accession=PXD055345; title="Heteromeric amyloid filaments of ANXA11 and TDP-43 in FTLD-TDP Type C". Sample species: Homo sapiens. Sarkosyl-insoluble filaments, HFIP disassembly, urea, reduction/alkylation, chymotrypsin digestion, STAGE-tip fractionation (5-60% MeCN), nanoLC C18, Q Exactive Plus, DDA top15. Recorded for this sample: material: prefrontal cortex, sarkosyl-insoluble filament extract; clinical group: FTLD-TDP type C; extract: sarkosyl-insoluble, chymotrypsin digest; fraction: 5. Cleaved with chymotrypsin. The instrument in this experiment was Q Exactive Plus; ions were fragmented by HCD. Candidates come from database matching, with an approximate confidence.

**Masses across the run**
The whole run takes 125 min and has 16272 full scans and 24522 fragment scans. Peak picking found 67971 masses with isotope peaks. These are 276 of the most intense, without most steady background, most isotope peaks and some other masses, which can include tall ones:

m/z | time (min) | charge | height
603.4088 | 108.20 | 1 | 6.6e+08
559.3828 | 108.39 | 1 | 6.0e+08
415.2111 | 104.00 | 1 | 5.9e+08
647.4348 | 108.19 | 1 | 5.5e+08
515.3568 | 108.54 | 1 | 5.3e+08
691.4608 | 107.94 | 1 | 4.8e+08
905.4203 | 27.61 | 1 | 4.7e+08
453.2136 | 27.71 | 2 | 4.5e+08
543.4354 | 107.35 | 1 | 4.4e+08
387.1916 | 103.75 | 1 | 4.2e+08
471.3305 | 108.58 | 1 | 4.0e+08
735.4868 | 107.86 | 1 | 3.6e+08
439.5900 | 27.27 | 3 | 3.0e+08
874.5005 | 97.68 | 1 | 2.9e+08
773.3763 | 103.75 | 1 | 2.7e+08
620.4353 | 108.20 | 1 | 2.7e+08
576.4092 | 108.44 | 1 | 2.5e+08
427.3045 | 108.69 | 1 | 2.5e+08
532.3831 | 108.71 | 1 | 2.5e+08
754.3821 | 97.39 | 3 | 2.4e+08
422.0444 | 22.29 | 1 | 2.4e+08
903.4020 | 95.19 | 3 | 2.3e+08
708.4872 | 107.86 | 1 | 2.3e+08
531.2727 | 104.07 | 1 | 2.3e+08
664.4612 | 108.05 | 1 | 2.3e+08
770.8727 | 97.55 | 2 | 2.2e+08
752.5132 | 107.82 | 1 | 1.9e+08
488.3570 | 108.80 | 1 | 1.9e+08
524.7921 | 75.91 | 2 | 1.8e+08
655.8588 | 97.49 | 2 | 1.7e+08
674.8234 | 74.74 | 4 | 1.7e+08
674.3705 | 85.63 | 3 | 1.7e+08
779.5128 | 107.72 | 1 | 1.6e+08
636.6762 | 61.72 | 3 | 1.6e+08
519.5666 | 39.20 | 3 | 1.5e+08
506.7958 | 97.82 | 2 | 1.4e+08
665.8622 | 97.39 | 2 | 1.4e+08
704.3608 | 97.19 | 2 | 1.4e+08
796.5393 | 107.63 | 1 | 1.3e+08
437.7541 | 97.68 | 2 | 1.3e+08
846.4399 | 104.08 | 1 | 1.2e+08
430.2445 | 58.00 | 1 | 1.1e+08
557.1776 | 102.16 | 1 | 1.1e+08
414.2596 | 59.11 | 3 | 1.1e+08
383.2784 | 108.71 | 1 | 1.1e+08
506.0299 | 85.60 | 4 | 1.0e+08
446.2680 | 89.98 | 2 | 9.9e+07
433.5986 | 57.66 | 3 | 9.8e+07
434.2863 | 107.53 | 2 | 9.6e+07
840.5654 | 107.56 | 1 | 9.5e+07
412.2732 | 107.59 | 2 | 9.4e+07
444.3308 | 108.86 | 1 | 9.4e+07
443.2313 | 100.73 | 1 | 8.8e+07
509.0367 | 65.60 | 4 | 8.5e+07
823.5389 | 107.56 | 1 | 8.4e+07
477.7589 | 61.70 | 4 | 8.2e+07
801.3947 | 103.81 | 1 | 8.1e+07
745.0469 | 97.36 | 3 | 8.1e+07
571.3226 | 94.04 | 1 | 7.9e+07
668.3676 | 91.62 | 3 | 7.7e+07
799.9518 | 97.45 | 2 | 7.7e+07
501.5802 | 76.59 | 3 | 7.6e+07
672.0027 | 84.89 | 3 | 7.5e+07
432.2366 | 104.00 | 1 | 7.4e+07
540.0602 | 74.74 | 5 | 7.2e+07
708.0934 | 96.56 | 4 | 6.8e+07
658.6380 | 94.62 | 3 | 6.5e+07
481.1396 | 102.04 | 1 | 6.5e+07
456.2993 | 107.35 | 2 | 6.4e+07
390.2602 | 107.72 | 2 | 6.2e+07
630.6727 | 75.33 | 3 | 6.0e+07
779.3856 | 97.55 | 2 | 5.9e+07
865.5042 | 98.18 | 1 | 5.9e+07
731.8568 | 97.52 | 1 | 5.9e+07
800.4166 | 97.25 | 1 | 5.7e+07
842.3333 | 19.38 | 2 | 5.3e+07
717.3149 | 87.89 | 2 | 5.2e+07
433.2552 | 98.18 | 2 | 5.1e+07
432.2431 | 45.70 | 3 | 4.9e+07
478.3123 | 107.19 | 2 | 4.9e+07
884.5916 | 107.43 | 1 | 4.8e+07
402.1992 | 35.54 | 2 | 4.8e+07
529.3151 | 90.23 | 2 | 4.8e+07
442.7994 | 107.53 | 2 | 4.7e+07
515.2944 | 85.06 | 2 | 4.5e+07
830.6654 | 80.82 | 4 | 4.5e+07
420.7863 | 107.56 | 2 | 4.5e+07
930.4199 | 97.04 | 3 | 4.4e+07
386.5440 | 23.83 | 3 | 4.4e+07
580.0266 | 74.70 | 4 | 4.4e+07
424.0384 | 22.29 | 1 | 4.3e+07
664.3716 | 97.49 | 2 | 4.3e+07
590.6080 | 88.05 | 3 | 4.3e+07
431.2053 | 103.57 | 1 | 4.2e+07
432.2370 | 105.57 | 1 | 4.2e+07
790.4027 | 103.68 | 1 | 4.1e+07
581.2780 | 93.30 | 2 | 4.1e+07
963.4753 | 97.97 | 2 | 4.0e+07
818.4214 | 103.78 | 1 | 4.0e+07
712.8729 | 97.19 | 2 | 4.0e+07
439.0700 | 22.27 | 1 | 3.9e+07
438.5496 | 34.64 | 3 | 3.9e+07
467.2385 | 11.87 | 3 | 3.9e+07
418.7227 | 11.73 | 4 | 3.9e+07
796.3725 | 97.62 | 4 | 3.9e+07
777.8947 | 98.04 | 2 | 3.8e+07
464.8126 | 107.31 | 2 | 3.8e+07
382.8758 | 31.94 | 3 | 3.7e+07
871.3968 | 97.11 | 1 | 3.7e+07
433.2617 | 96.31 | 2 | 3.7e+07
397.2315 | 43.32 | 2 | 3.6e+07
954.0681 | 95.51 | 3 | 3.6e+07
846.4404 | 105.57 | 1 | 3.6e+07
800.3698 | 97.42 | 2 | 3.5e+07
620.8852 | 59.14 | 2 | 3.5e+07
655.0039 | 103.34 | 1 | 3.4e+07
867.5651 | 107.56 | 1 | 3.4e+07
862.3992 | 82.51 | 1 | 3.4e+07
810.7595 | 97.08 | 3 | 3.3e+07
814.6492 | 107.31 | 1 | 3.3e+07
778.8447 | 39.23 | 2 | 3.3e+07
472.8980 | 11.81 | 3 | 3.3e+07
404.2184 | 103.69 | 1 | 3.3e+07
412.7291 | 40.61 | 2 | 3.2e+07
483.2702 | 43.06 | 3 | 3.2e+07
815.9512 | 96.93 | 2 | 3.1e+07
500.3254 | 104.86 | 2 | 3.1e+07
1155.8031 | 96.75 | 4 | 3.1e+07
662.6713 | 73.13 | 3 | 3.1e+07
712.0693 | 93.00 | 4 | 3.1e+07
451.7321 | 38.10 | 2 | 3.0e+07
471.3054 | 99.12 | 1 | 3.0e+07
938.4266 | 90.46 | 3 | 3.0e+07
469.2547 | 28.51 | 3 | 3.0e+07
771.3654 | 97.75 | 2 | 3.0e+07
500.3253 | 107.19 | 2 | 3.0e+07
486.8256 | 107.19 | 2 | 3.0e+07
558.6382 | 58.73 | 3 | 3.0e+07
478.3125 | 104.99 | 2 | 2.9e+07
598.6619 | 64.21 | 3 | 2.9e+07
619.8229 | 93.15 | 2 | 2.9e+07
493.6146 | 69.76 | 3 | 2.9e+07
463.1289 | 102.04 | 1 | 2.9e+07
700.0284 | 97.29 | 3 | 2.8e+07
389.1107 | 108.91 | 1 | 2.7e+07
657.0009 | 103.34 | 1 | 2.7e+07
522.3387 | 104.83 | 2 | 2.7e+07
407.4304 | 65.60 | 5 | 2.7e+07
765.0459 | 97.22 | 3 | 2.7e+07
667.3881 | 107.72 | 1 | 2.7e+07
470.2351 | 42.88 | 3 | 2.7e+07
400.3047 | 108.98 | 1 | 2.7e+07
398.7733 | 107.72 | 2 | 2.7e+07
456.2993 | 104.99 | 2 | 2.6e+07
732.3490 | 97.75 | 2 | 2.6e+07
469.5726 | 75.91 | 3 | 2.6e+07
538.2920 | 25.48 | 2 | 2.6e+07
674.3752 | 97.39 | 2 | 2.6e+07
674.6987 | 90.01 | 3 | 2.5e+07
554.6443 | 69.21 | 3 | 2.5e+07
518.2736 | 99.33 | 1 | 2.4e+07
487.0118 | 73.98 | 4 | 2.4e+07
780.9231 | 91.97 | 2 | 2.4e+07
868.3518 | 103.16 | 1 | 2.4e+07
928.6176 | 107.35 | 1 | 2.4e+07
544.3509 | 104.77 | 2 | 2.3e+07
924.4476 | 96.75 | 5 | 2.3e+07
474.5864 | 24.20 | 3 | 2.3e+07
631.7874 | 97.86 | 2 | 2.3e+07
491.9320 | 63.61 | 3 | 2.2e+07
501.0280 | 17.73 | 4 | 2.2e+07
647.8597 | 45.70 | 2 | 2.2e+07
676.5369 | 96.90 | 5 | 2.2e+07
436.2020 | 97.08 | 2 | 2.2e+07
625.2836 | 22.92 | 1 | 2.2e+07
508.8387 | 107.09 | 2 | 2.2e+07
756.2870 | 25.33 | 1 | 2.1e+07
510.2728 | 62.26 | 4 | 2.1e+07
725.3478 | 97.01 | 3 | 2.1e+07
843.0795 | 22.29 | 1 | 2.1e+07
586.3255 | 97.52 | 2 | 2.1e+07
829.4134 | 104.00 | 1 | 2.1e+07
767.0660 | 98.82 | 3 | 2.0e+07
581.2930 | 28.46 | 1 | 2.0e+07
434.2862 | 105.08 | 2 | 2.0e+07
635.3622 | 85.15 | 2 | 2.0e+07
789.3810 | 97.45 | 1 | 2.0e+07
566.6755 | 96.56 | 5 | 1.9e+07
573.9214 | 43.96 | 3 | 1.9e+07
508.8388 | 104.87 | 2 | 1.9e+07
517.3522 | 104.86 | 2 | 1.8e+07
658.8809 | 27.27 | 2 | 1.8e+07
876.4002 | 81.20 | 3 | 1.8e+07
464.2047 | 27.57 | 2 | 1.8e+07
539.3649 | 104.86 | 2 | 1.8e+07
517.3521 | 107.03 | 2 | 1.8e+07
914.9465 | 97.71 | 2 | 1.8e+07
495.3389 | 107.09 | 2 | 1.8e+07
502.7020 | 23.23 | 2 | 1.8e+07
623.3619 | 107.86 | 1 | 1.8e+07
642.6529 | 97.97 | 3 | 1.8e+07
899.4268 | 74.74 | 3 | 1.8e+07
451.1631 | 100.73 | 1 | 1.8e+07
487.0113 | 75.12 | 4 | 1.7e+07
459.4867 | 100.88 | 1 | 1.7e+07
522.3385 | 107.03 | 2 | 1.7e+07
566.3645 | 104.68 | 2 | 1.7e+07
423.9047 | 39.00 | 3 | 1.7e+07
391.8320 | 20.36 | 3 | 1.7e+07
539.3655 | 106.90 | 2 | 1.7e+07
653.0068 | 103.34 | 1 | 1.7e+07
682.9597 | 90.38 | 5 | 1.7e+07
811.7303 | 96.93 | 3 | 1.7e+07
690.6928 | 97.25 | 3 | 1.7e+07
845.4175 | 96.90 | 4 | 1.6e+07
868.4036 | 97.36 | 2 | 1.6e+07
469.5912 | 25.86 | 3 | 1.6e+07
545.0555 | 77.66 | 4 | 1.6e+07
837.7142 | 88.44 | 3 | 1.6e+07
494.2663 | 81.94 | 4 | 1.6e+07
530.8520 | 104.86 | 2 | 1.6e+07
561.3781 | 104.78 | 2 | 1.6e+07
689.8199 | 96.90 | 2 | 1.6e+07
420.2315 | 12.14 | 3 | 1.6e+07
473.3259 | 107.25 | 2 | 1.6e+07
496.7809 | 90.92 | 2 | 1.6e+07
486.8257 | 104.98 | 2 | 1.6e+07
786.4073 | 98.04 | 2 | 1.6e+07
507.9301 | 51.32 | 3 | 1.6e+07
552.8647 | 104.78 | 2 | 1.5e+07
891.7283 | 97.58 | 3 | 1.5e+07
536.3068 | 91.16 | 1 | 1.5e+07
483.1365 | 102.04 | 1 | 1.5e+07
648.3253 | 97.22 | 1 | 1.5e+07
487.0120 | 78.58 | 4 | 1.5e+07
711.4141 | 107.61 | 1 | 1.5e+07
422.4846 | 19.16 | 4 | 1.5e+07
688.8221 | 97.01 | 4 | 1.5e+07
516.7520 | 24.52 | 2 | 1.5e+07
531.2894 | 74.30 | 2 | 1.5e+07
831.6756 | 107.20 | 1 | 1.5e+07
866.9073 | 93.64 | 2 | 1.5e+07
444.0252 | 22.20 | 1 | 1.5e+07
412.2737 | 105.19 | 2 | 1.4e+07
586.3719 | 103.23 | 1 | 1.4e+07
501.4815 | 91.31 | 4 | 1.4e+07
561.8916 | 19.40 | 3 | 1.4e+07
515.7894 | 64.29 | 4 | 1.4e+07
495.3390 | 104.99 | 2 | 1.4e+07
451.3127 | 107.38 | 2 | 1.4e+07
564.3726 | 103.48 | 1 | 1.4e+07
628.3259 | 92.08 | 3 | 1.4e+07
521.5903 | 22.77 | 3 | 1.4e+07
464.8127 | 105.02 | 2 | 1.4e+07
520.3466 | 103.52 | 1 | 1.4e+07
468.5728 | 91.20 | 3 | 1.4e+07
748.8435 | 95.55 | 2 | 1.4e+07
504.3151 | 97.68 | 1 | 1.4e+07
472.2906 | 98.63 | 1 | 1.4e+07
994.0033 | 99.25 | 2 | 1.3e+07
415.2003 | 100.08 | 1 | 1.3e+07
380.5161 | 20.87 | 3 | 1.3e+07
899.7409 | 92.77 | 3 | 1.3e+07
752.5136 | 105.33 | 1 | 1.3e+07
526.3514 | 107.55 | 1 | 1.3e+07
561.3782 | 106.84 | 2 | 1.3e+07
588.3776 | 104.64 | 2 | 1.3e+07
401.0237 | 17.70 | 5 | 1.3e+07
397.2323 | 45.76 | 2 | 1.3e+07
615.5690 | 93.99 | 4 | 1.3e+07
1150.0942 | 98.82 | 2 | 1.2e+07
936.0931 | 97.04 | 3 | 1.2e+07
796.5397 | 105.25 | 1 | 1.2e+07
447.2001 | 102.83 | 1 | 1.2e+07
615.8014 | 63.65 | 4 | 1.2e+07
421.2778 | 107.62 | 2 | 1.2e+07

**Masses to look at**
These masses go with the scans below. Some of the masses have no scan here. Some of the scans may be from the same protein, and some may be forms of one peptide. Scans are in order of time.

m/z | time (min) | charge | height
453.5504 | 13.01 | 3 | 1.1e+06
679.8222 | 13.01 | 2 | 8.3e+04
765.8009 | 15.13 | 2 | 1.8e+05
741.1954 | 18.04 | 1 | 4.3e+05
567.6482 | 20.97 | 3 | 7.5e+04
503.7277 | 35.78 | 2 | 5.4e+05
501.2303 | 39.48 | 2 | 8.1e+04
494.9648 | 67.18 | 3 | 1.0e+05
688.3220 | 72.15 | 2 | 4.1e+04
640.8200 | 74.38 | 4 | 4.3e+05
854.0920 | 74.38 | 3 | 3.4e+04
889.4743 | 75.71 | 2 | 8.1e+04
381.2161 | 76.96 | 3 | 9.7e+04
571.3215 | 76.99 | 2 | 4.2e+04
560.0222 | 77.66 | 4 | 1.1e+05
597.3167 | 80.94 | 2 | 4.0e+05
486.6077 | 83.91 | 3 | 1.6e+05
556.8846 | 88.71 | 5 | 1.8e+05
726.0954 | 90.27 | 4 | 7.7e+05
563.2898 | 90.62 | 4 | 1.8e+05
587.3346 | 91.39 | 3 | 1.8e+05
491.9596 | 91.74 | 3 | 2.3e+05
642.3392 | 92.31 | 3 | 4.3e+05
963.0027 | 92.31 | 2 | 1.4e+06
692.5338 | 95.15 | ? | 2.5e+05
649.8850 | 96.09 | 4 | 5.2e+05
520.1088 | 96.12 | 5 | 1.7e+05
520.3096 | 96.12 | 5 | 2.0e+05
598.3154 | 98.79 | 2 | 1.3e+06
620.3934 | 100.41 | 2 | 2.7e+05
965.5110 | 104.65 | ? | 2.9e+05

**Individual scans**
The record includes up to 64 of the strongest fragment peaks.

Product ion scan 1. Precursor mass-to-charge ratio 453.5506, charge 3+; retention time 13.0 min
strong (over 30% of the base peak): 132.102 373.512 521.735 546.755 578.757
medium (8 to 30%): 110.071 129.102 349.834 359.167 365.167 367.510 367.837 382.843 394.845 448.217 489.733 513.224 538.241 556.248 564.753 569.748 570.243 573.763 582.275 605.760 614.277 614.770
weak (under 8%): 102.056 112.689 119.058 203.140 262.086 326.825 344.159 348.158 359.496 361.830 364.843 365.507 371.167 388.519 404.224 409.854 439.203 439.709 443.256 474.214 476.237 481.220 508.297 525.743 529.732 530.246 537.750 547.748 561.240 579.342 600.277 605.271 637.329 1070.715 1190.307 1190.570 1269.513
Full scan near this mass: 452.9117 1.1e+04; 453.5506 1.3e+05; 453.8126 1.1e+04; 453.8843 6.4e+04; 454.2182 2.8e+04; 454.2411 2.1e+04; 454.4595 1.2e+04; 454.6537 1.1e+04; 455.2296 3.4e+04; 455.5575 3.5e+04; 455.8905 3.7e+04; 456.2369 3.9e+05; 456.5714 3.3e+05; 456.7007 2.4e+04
Peak assignments:
132.102	y1
203.140	y2
129.102	b2^2
508.297	b4
448.217	b7^2
521.735	b8^2
578.757	b9^2
614.277	b10^2
439.709	b7-NH3^2
513.224	b8-NH3^2
569.748	b9-H2O^2
570.243	b9-NH3^2
605.271	b10-H2O^2
605.760	b10-NH3^2
262.086	int(M[Oxidation]N)
102.056	immonium E
110.071	immonium H
Best candidate: KKNHEEEM[Oxidation]NAL (confident)

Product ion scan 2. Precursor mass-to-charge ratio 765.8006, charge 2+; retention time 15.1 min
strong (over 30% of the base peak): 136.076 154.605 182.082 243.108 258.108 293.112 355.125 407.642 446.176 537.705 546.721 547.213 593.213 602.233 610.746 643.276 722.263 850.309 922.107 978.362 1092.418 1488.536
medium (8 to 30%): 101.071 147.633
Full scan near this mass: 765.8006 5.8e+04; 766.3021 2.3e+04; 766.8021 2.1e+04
Peak assignments:
182.082	y1
446.176	b3
593.213	b4
722.263	b5
850.309	b6
978.362	b7
1092.418	b8
546.721	b8^2
610.746	b9^2
293.112	y2-H2O
537.705	b8-H2O^2
602.233	b9-NH3^2
243.108	int(QN)
258.108	int(EQ)
101.071	immonium Q
136.076	immonium Y
Best candidate: RC[Carbamidomethyl]EM[Oxidation]EQQNQEY (confident)

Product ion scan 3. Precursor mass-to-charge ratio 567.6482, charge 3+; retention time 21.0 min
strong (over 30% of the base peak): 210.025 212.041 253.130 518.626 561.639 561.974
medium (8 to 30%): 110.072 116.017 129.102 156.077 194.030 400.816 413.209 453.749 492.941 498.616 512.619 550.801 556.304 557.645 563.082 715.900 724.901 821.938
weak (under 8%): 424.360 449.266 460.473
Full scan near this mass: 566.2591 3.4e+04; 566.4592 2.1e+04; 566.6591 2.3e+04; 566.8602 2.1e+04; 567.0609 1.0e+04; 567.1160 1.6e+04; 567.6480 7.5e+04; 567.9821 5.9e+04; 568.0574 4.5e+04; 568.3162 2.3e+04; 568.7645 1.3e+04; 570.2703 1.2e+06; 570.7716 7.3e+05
Peak assignments: no ion series assigned
Best candidate: no reliable match

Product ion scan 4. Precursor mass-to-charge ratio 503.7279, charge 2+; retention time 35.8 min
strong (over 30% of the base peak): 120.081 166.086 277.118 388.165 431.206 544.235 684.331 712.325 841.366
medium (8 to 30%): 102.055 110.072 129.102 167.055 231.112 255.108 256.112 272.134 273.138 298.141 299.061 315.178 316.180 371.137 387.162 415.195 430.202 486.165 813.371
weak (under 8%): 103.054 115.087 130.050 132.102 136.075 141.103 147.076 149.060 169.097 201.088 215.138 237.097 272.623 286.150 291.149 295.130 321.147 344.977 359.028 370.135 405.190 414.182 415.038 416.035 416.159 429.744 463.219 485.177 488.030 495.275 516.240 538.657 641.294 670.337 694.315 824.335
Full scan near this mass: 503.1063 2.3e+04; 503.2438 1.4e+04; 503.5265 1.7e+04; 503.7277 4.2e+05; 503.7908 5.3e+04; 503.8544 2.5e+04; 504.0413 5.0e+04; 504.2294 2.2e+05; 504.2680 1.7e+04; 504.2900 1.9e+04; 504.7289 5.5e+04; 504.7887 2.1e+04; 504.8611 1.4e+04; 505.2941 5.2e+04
Peak assignments:
166.086	y1
295.130	y2
463.219	y4
286.150	b2
415.195	b3
544.235	b4
272.623	b4^2
641.294	b5
321.147	b5^2
712.325	b6
841.366	b7
277.118	y2-H2O
694.315	b6-H2O
824.335	b7-NH3
516.240	a4
684.331	a6
813.371	a7
141.103	int(PA-CO)
169.097	int(PA)
201.088	int(AE)
298.141	int(EPA)
102.055	immonium E
120.081	immonium F
Best candidate: REEEPAEF (confident)

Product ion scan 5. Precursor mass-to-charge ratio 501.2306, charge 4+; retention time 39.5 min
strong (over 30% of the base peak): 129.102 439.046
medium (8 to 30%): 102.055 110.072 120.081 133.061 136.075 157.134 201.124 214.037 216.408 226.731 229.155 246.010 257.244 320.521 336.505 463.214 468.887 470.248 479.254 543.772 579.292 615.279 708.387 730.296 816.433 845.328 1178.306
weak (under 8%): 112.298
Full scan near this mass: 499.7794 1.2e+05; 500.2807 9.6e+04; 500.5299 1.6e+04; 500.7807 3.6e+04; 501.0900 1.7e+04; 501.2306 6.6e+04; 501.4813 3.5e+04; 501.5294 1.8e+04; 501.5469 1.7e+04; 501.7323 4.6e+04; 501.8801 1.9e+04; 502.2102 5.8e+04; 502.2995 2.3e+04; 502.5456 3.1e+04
Peak assignments:
479.254	y8^2
543.772	y9^2
579.292	y10^2
463.214	y12^3
615.279	b5
730.296	b6
845.328	b7
470.248	y8-H2O^2
201.124	a2
102.055	immonium E
Best candidate: DLRDDDDAEEEGPKREL (fairly confident)

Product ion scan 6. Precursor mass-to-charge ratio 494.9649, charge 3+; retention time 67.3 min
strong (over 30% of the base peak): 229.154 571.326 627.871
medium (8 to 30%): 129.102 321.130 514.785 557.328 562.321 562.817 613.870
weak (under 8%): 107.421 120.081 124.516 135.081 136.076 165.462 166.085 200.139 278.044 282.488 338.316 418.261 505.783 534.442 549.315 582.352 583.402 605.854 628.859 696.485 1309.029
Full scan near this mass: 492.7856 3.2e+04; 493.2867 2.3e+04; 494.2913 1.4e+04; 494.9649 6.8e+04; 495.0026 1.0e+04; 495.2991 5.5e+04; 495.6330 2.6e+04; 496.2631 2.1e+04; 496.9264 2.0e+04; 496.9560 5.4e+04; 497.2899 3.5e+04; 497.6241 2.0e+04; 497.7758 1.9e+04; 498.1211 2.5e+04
Peak assignments:
229.154	y2
583.402	b5
514.785	b9^2
571.326	b10^2
627.871	b11^2
505.783	b9-H2O^2
562.321	b10-H2O^2
562.817	b10-NH3^2
Best candidate: KRGLKPSC[Carbamidomethyl]TIIPL (fairly confident)

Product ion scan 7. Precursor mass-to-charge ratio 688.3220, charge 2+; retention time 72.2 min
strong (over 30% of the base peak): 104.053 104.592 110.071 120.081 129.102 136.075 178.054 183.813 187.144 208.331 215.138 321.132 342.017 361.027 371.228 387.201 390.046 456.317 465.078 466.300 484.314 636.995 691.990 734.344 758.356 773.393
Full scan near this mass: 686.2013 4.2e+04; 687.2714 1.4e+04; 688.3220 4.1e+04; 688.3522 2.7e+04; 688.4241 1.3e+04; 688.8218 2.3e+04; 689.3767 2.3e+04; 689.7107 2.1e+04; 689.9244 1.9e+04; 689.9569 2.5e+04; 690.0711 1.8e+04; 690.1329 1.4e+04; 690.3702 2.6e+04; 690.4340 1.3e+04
Peak assignments: no ion series assigned
Best candidate: no peptide assigned

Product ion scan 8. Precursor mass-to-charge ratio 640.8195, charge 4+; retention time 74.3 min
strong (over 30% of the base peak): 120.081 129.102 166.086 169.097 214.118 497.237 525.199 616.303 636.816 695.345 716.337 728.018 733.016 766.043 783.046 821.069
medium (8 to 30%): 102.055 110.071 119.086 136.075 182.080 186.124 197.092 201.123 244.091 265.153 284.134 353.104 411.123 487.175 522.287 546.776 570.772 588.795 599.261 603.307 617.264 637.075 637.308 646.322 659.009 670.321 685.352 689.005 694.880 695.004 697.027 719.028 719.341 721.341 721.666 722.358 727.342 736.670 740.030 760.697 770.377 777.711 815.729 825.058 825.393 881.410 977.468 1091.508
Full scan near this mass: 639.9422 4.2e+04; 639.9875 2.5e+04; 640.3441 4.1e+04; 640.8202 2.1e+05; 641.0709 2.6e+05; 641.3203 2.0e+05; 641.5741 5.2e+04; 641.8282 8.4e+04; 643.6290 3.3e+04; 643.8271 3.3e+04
Peak assignments:
166.086	y1
265.153	y2
522.287	y4
881.410	y8
697.027	y18^3
740.030	y19^3
783.046	y20^3
821.069	y21^3
214.118	b2
497.237	b8^2
546.776	b9^2
603.307	b10^2
766.043	b20^3
197.092	b2-NH3
186.124	a2
102.055	immonium E
110.071	immonium H
120.081	immonium F
Best candidate: VNEEDHLRVISMQKGGNMKEVF (confident)

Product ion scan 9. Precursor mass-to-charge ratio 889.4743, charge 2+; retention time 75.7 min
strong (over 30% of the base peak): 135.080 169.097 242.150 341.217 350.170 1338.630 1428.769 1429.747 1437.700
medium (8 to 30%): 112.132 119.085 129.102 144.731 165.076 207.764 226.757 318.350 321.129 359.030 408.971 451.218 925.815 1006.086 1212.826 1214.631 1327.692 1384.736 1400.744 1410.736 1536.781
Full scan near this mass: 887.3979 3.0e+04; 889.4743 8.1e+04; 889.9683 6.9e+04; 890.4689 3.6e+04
Peak assignments:
350.170	y3
451.218	y4
1338.630	y12
1437.700	y13
1536.781	y14
242.150	b2
341.217	b3
1214.631	b11
1428.769	b13
1410.736	b13-H2O
169.097	int(PA)
Best candidate: IQVVTTEGRTELTPAY (fairly confident)

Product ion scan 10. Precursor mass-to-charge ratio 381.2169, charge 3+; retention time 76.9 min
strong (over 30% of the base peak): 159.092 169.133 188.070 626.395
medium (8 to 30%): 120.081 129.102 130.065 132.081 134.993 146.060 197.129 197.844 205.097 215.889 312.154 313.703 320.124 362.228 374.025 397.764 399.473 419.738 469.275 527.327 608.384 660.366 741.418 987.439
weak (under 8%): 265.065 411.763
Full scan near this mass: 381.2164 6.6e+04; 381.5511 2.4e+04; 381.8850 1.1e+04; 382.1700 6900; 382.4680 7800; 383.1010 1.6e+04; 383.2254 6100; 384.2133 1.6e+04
Peak assignments:
205.097	y1
320.124	y2
527.327	b4
626.395	b5
313.703	b5^2
362.228	b6^2
411.763	b7^2
469.275	b8^2
419.738	y7-H2O^2
608.384	b5-H2O
312.154	int(PVD)
159.092	immonium W
Best candidate: ERIKVPVDW (confident)

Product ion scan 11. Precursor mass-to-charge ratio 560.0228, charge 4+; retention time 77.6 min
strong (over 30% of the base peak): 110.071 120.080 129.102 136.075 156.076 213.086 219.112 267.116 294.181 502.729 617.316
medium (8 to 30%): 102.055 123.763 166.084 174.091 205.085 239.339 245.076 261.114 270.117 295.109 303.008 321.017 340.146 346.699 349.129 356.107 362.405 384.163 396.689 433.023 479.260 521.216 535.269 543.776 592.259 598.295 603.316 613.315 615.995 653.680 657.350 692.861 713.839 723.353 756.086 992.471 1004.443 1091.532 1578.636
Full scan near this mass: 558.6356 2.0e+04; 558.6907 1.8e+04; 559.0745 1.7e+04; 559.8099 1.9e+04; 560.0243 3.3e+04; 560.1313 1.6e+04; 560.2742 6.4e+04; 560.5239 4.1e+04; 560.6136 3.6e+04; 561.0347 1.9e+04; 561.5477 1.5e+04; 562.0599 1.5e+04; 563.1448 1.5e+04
Peak assignments:
156.076	y1
270.117	y2
384.163	y3
521.216	y4
261.114	y4^2
592.259	y5
340.146	y6^2
396.689	y7^2
1004.443	y9
502.729	y9^2
479.260	b8^2
543.776	b9^2
617.316	b10^2
723.353	b12^2
1578.636	y14-NH3
535.269	b9-NH3^2
213.086	int(PD)
245.076	int(ED)
102.055	immonium E
110.071	immonium H
120.080	immonium F
Best candidate: KLRFPAEDEFPDLSAHNNH (confident)

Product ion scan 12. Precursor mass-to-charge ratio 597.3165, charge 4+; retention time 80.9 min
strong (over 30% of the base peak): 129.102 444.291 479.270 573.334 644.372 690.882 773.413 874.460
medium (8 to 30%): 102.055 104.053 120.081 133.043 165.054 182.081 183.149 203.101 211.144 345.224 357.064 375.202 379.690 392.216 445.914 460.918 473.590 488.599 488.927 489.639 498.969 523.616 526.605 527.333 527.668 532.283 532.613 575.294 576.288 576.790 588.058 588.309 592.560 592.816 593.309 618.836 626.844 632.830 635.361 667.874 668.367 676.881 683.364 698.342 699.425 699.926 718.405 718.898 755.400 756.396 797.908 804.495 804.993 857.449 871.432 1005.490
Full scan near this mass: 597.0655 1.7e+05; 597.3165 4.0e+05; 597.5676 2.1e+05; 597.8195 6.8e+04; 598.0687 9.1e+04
Peak assignments:
345.224	y3
444.291	y4
573.334	y5
644.372	y6
773.413	y7
874.460	y8
1005.490	y9
379.690	b6^2
626.844	b11^2
690.882	b12^2
460.918	b12^3
756.396	b13^2
871.432	b15^2
755.400	y7-H2O
857.449	y8-NH3
797.908	b14-H2O^2
102.055	a1
592.560	p-H2O^4
592.816	p-NH3^4
104.053	immonium M
133.043	immonium C(cam)
Best candidate: EVRGC[Carbamidomethyl]RPGKIVQMTEAEVRGL at M+1 (fairly confident)

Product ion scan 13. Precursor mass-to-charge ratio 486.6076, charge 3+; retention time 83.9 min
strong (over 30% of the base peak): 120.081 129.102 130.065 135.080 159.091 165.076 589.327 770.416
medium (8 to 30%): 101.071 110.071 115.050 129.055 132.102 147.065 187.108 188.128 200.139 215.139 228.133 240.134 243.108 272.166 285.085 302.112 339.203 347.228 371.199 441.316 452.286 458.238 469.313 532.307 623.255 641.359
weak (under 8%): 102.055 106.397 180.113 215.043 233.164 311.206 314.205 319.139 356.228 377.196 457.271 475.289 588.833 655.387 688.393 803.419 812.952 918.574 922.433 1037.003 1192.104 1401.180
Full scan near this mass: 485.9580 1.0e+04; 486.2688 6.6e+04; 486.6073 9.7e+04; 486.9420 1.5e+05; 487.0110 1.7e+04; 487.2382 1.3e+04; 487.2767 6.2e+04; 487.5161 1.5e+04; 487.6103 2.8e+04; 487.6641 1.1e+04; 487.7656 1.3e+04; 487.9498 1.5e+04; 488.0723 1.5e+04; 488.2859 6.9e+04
Peak assignments:
132.102	y1
347.228	y3
475.289	y4
532.307	y5
589.327	y6
688.393	y7
803.419	y8
356.228	b3
469.313	b4
655.387	b5
770.416	b6
457.271	y4-H2O
339.203	b3-NH3
452.286	b4-NH3
377.196	b6-NH3^2
441.316	a4
243.108	int(GGQ)
371.199	int(GGQK)
101.071	immonium Q
159.091	immonium W
Best candidate: KLNIWDVGGQKSL (confident)

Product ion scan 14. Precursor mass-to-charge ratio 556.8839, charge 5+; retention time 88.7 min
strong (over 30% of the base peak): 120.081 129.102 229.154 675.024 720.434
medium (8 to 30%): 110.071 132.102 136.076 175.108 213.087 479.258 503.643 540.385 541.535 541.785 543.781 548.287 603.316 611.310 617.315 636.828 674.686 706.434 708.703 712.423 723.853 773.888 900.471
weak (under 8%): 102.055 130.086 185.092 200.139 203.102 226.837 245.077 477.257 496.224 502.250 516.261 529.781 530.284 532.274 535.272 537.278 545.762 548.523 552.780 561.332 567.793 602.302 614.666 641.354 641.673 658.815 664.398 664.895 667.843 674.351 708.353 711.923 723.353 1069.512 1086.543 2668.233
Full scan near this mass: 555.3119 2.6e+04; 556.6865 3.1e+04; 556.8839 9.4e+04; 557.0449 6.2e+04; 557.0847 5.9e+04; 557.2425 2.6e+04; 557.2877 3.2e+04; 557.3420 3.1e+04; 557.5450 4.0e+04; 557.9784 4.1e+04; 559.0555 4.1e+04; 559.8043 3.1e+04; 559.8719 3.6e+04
Peak assignments:
132.102	y1
561.332	y5
532.274	y9^2
567.793	y10^2
611.310	y11^2
667.843	y12^2
773.888	y14^2
516.261	y14^3
1069.512	y19^2
479.258	b8^2
1086.543	b9
543.781	b9^2
617.315	b10^2
723.353	b12^2
602.302	y11-H2O^2
535.272	b9-NH3^2
102.055	immonium E
110.071	immonium H
120.081	immonium F
723.853	b12^2 isotope
Best candidate: KLRFPAEDEFPDLSAHNNHMAKVL at M+1 (fairly confident)

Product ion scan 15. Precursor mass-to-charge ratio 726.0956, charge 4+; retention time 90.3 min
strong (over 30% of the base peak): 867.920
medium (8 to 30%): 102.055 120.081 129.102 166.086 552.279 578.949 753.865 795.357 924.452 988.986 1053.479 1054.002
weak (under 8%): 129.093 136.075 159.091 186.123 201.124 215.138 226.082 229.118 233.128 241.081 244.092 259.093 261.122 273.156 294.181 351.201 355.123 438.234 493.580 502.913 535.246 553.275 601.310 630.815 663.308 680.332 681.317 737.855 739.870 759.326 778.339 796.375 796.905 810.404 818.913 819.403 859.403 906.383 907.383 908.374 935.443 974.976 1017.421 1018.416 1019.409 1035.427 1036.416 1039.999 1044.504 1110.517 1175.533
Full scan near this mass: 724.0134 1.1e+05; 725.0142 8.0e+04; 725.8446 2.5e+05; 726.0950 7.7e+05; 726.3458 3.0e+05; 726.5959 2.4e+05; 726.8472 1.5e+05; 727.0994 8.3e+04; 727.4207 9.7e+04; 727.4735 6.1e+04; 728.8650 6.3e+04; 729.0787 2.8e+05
Peak assignments:
166.086	y1
294.181	y2
351.201	y3
438.234	y4
552.279	y5
681.317	y6
795.357	y7
261.122	b2
680.332	b11^2
753.865	b12^2
502.913	b12^3
810.404	b13^2
867.920	b14^2
578.949	b14^3
924.452	b15^2
988.986	b16^2
1110.517	b18^2
535.246	y5-NH3
663.308	y6-H2O
778.339	y7-NH3
906.383	y8-H2O
907.383	y8-NH3
1035.427	y9-H2O
1036.416	y9-NH3
859.403	b14-NH3^2
1044.504	b17-H2O^2
233.128	a2
186.123	int(GK)
201.124	int(LD-CO)
226.082	int(EN-H2O)
229.118	int(LD)
241.081	int(EE-H2O)
244.092	int(EN)
259.093	int(EE)
273.156	int(SGK)
102.055	immonium E
120.081	immonium F
136.075	immonium Y
Best candidate: PYVDRQNRIC[Carbamidomethyl]GFLDIEENENSGKF at M+1 (confident)

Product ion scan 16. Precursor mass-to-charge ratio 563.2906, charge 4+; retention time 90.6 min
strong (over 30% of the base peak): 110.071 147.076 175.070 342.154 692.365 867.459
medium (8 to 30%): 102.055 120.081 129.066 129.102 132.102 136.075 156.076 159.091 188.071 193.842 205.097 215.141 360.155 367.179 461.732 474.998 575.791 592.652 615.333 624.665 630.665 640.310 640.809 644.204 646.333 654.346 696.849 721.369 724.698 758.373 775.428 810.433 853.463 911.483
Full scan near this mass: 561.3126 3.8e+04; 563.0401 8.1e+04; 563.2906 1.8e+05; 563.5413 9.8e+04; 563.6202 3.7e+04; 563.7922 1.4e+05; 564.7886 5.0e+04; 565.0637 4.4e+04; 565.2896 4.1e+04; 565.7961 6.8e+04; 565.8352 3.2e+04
Peak assignments:
205.097	y1
342.154	y2
461.732	y7^2
575.791	y9^2
640.310	y10^2
696.849	y11^2
630.665	y15^3
654.346	y16^3
692.365	y17^3
721.369	y18^3
175.070	b2
360.155	b4
758.373	b7
147.076	a2
102.055	immonium E
110.071	immonium H
159.091	immonium W
640.809	y10^2 isotope
Best candidate: SSNAIREVLELDSIRSHHW at M+1 (confident)

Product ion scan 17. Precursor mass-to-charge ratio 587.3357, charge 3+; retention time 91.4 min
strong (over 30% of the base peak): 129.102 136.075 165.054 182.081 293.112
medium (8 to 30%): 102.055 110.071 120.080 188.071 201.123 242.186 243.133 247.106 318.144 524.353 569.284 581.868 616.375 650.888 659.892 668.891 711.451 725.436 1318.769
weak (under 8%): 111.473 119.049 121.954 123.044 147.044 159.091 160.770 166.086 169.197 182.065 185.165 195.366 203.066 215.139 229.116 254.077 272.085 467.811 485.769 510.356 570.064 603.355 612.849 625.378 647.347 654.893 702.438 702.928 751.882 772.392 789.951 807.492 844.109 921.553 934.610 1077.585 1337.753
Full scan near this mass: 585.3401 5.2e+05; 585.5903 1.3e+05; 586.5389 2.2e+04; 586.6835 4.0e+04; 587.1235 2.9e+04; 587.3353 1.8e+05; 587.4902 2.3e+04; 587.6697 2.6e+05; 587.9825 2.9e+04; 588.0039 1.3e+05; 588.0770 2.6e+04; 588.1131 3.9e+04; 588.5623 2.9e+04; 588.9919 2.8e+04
Peak assignments:
182.081	y1
242.186	b2
934.610	b8
467.811	b8^2
524.353	b9^2
581.868	b10^2
625.378	b11^2
668.891	b12^2
725.436	b13^2
789.951	b14^2
293.112	y2-H2O
616.375	b11-H2O^2
1318.769	b12-H2O
659.892	b12-H2O^2
201.123	int(SL)
203.066	int(DS)
215.139	int(LE-CO)
229.116	int(LD)
243.133	int(LE)
102.055	immonium E
136.075	immonium Y
Best candidate: IKNPRIVLLDSSLEY (confident)

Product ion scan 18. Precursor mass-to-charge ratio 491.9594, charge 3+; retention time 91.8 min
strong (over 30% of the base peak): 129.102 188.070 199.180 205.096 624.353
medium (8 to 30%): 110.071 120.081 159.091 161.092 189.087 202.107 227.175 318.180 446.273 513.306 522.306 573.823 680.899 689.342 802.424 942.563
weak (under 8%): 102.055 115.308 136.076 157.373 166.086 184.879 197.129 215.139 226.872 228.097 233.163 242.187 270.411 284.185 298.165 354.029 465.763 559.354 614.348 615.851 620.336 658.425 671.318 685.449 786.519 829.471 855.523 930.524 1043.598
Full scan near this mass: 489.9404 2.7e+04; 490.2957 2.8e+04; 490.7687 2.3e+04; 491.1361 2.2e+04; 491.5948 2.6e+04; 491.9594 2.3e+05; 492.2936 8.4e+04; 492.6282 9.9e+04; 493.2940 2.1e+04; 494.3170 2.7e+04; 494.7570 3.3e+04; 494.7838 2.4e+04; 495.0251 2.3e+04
Peak assignments:
205.096	y1
318.180	y2
446.273	y3
559.354	y4
658.425	y5
786.519	y6
573.823	y10^2
624.353	y11^2
680.899	y12^2
227.175	b2
199.180	a2
161.092	int(TS-CO)
189.087	int(TS)
197.129	int(LT-H2O)
215.139	int(LT)
242.187	int(IK)
159.091	immonium W
Best candidate: LLTSGTDKVIKLW (confident)

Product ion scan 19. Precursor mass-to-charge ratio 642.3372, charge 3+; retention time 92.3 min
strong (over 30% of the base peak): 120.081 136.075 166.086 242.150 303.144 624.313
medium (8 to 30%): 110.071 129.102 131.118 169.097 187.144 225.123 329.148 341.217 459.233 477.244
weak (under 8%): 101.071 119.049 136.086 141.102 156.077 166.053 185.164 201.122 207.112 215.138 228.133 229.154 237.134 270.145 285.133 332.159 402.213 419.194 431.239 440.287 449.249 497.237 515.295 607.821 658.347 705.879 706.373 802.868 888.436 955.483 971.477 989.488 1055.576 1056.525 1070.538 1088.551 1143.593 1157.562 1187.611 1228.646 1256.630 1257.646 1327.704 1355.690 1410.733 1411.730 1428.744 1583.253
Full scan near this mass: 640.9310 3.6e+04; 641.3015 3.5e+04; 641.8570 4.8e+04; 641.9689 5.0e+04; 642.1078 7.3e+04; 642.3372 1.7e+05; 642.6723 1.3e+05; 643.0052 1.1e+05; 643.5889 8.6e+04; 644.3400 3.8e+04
Relative to scan 9, the neutral mass is about 147.06 Da heavier. Recurring here: that scan's b2 and b3. Moved by the same mass: scan 9's y3 to 497.237 (y4 here).
Peak assignments:
166.086	y1
329.148	y2
497.237	y4
242.150	b2
341.217	b3
440.287	b4
607.821	b11^2
225.123	b2-NH3
1411.730	b13-NH3
705.879	b13-H2O^2
706.373	b13-NH3^2
141.102	int(PA-CO)
169.097	int(PA)
187.144	int(LT-CO)
201.122	int(VT)
215.138	int(LT)
228.133	int(QV)
270.145	int(TPA)
332.159	int(PAY)
101.071	immonium Q
120.081	immonium F
136.075	immonium Y
Best candidate: IQVVTTEGRTELTPAYF (confident)

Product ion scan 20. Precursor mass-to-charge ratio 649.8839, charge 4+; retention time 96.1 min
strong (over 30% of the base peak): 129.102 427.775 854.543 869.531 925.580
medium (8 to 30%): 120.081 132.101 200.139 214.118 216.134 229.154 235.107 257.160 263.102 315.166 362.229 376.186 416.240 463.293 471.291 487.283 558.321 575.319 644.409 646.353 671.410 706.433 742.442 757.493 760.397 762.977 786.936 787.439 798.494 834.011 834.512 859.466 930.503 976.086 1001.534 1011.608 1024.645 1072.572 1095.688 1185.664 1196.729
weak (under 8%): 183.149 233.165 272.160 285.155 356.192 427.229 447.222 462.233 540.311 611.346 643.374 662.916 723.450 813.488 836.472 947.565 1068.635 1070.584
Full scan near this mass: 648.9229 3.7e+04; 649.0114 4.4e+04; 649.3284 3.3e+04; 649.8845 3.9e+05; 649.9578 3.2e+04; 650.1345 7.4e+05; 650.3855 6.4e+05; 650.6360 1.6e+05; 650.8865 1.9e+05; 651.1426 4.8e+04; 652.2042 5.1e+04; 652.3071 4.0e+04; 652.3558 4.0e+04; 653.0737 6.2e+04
Peak assignments:
132.101	y1
644.409	y5
757.493	y6
854.543	y7
427.775	y7^2
925.580	y8
463.293	y8^2
1024.645	y9
1095.688	y10
1196.729	y11
662.916	y12^2
706.433	y13^2
471.291	y13^3
762.977	y14^2
798.494	y15^2
834.011	y16^2
869.531	y17^2
947.565	y19^2
976.086	y20^2
1011.608	y21^2
200.139	b2
315.166	b3
462.233	b4
575.319	b5
646.353	b6
760.397	b8
859.466	b9
930.503	b10
1001.534	b11
1072.572	b12
1185.664	b13
786.936	b17^2
836.472	b18^2
214.118	int(GGV)
216.134	int(SK)
235.107	int(DF-CO)
263.102	int(DF)
272.160	int(AIS)
285.155	int(AGGV)
376.186	int(DFL)
447.222	int(DFLA)
723.450	int(PIERVK)
120.081	immonium F
787.439	b17^2 isotope
834.512	y16^2 isotope
Best candidate: AKDFLAGGVAAAISKTAVAPIERVKL (confident)

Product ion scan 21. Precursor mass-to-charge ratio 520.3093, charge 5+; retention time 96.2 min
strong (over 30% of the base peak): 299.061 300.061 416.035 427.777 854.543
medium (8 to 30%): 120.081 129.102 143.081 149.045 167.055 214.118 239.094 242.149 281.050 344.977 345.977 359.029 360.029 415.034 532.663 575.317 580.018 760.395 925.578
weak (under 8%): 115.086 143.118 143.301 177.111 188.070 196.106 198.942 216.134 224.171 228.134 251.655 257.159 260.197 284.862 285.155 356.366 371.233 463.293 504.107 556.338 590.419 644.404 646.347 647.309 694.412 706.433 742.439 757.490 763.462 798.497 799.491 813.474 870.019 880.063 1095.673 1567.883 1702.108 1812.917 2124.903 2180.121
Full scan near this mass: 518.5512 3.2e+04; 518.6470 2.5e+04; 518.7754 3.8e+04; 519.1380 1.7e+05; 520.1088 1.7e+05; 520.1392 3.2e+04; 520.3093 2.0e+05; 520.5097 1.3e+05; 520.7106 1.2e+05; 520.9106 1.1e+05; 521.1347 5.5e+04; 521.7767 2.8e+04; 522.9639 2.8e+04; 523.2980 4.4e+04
Peak assignments:
260.197	y2
644.404	y5
757.490	y6
854.543	y7
427.777	y7^2
925.578	y8
463.293	y8^2
1095.673	y10
706.433	y13^2
798.497	y15^2
532.663	y15^3
556.338	y16^3
580.018	y17^3
575.317	b5
646.347	b6
760.395	b8
214.118	int(GGV)
228.134	int(GVA)
242.149	int(LAG)
285.155	int(AGGV)
120.081	immonium F
Best candidate: AKDFLAGGVAAAISKTAVAPIERVKL at M+1 (confident)

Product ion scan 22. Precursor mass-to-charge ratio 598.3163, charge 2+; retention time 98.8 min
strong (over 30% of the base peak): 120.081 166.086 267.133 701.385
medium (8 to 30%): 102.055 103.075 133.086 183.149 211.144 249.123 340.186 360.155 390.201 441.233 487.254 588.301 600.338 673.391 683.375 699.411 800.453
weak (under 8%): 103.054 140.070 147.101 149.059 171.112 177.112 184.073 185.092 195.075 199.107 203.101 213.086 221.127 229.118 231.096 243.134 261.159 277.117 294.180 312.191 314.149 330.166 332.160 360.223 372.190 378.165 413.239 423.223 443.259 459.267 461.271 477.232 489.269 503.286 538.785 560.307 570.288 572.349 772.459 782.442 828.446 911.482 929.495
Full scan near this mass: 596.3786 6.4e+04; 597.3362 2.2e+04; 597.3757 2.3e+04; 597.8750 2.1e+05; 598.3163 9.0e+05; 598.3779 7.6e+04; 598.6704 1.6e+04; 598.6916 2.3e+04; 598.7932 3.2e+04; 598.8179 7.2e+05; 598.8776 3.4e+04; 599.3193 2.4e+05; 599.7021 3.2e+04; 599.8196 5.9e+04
Peak assignments:
166.086	y1
267.133	y2
199.107	b2
312.191	b3
441.233	b4
588.301	b5
701.385	b6
800.453	b7
929.495	b8
249.123	y2-H2O
378.165	y3-H2O
477.232	y4-H2O
294.180	b3-H2O
423.223	b4-H2O
570.288	b5-H2O
683.375	b6-H2O
782.442	b7-H2O
911.482	b8-H2O
171.112	a2
413.239	a4
560.307	a5
673.391	a6
772.459	a7
183.149	int(PL-CO)
203.101	int(ET-CO)
211.144	int(PL)
213.086	int(ET-H2O)
229.118	int(VE)
231.096	int(ET)
243.134	int(LE)
261.159	int(FL)
277.117	int(EF)
330.166	int(VET)
340.186	int(PLE)
372.190	int(LEF-H2O)
390.201	int(LEF)
487.254	int(PLEF)
489.269	int(EFLV)
503.286	int(LEFL)
600.338	int(PLEFL)
102.055	immonium E
120.081	immonium F
Best candidate: TPLEFLVETF (confident)

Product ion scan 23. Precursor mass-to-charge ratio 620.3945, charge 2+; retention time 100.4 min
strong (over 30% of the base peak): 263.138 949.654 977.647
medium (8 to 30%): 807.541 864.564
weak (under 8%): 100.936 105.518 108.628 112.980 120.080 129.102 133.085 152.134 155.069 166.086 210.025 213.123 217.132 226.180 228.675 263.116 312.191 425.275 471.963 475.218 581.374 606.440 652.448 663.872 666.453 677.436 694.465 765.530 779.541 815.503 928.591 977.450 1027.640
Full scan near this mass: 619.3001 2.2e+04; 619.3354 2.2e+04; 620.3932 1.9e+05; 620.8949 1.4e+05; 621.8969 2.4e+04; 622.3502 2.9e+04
Peak assignments:
166.086	y1
263.138	y2
815.503	y7
928.591	y8
213.123	b2
312.191	b3
425.275	b4
581.374	b5
694.465	b6
807.541	b7
864.564	b8
977.647	b9
677.436	b6-NH3
949.654	a9
120.080	immonium F
Best candidate: [Acetyl]-AVVIRLLGLPF (confident)

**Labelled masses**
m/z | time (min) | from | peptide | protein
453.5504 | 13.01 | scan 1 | KKNHEEEM[Oxidation]NAL | KRT14 (or a close relative), a contaminant
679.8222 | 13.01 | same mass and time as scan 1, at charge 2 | KKNHEEEM[Oxidation]NAL | KRT14 (or a close relative), a contaminant
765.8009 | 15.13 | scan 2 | RC[Carbamidomethyl]EM[Oxidation]EQQNQEY | KRT14 (or a close relative), a contaminant
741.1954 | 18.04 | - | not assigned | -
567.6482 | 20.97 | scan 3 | not assigned | -
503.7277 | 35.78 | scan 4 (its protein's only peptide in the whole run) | REEEPAEF | GTPBP1 (rests on one peptide)
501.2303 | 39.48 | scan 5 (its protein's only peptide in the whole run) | DLRDDDDAEEEGPKREL | TCF25 (rests on one peptide)
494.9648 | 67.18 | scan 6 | KRGLKPSC[Carbamidomethyl]TIIPL | FASN
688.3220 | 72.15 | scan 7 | not assigned | -
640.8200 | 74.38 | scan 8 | VNEEDHLRVISMQKGGNMKEVF | CKB
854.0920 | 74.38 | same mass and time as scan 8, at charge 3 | VNEEDHLRVISMQKGGNMKEVF | CKB
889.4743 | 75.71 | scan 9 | IQVVTTEGRTELTPAY | QDPR
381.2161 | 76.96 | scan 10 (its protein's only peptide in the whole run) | ERIKVPVDW | PLS3 (rests on one peptide)
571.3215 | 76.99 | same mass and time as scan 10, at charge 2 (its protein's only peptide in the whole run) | ERIKVPVDW | PLS3 (rests on one peptide)
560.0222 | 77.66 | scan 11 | KLRFPAEDEFPDLSAHNNH | CKB
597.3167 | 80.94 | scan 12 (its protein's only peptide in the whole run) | EVRGC[Carbamidomethyl]RPGKIVQMTEAEVRGL at M+1 | PPP1CB (rests on one peptide)
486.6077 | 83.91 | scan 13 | KLNIWDVGGQKSL | ARL2
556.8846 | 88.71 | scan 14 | KLRFPAEDEFPDLSAHNNHMAKVL at M+1 | CKB
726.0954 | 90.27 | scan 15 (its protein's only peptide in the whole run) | PYVDRQNRIC[Carbamidomethyl]GFLDIEENENSGKF at M+1 | PLEKHA1 (rests on one peptide)
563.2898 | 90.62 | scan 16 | SSNAIREVLELDSIRSHHW at M+1 | ARL2
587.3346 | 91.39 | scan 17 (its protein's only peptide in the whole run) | IKNPRIVLLDSSLEY | CCT3 (rests on one peptide)
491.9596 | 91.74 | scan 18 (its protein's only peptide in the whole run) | LLTSGTDKVIKLW | WDFY2 (rests on one peptide)
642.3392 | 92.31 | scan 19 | IQVVTTEGRTELTPAYF | QDPR
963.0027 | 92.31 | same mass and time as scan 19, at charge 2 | IQVVTTEGRTELTPAYF | QDPR
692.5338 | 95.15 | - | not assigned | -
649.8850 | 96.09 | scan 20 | AKDFLAGGVAAAISKTAVAPIERVKL | SLC25A5
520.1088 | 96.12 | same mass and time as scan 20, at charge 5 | AKDFLAGGVAAAISKTAVAPIERVKL | SLC25A5
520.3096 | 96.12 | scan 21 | AKDFLAGGVAAAISKTAVAPIERVKL at M+1 | SLC25A5
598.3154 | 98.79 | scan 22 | TPLEFLVETF | QDPR
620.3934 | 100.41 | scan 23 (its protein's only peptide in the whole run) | [Acetyl]-AVVIRLLGLPF | RBM12B (rests on one peptide)
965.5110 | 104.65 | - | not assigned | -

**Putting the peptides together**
- Scans 1 and 2: 2 peptides of Keratin, type I cytoskeletal 14 (KRT14, P02533), a common contaminant. These scans cover residues 250-260 and 388-398 of its 472 residues. Each could also come from a close relative.
- Scans 8, 11 and 14: 3 peptides of Creatine kinase B-type (CKB, P12277). These scans cover residues 11-34 and 229-250 of its 381 residues.
- Scans 9, 19 and 22: 3 peptides of Dihydropteridine reductase (QDPR, P09417). These scans cover residues 203-212 and 228-244 of its 244 residues.
- Scans 13 and 16: 2 peptides of ADP-ribosylation factor-like protein 2 (ARL2, P36404). These scans cover residues 61-73 and 134-152 of its 184 residues.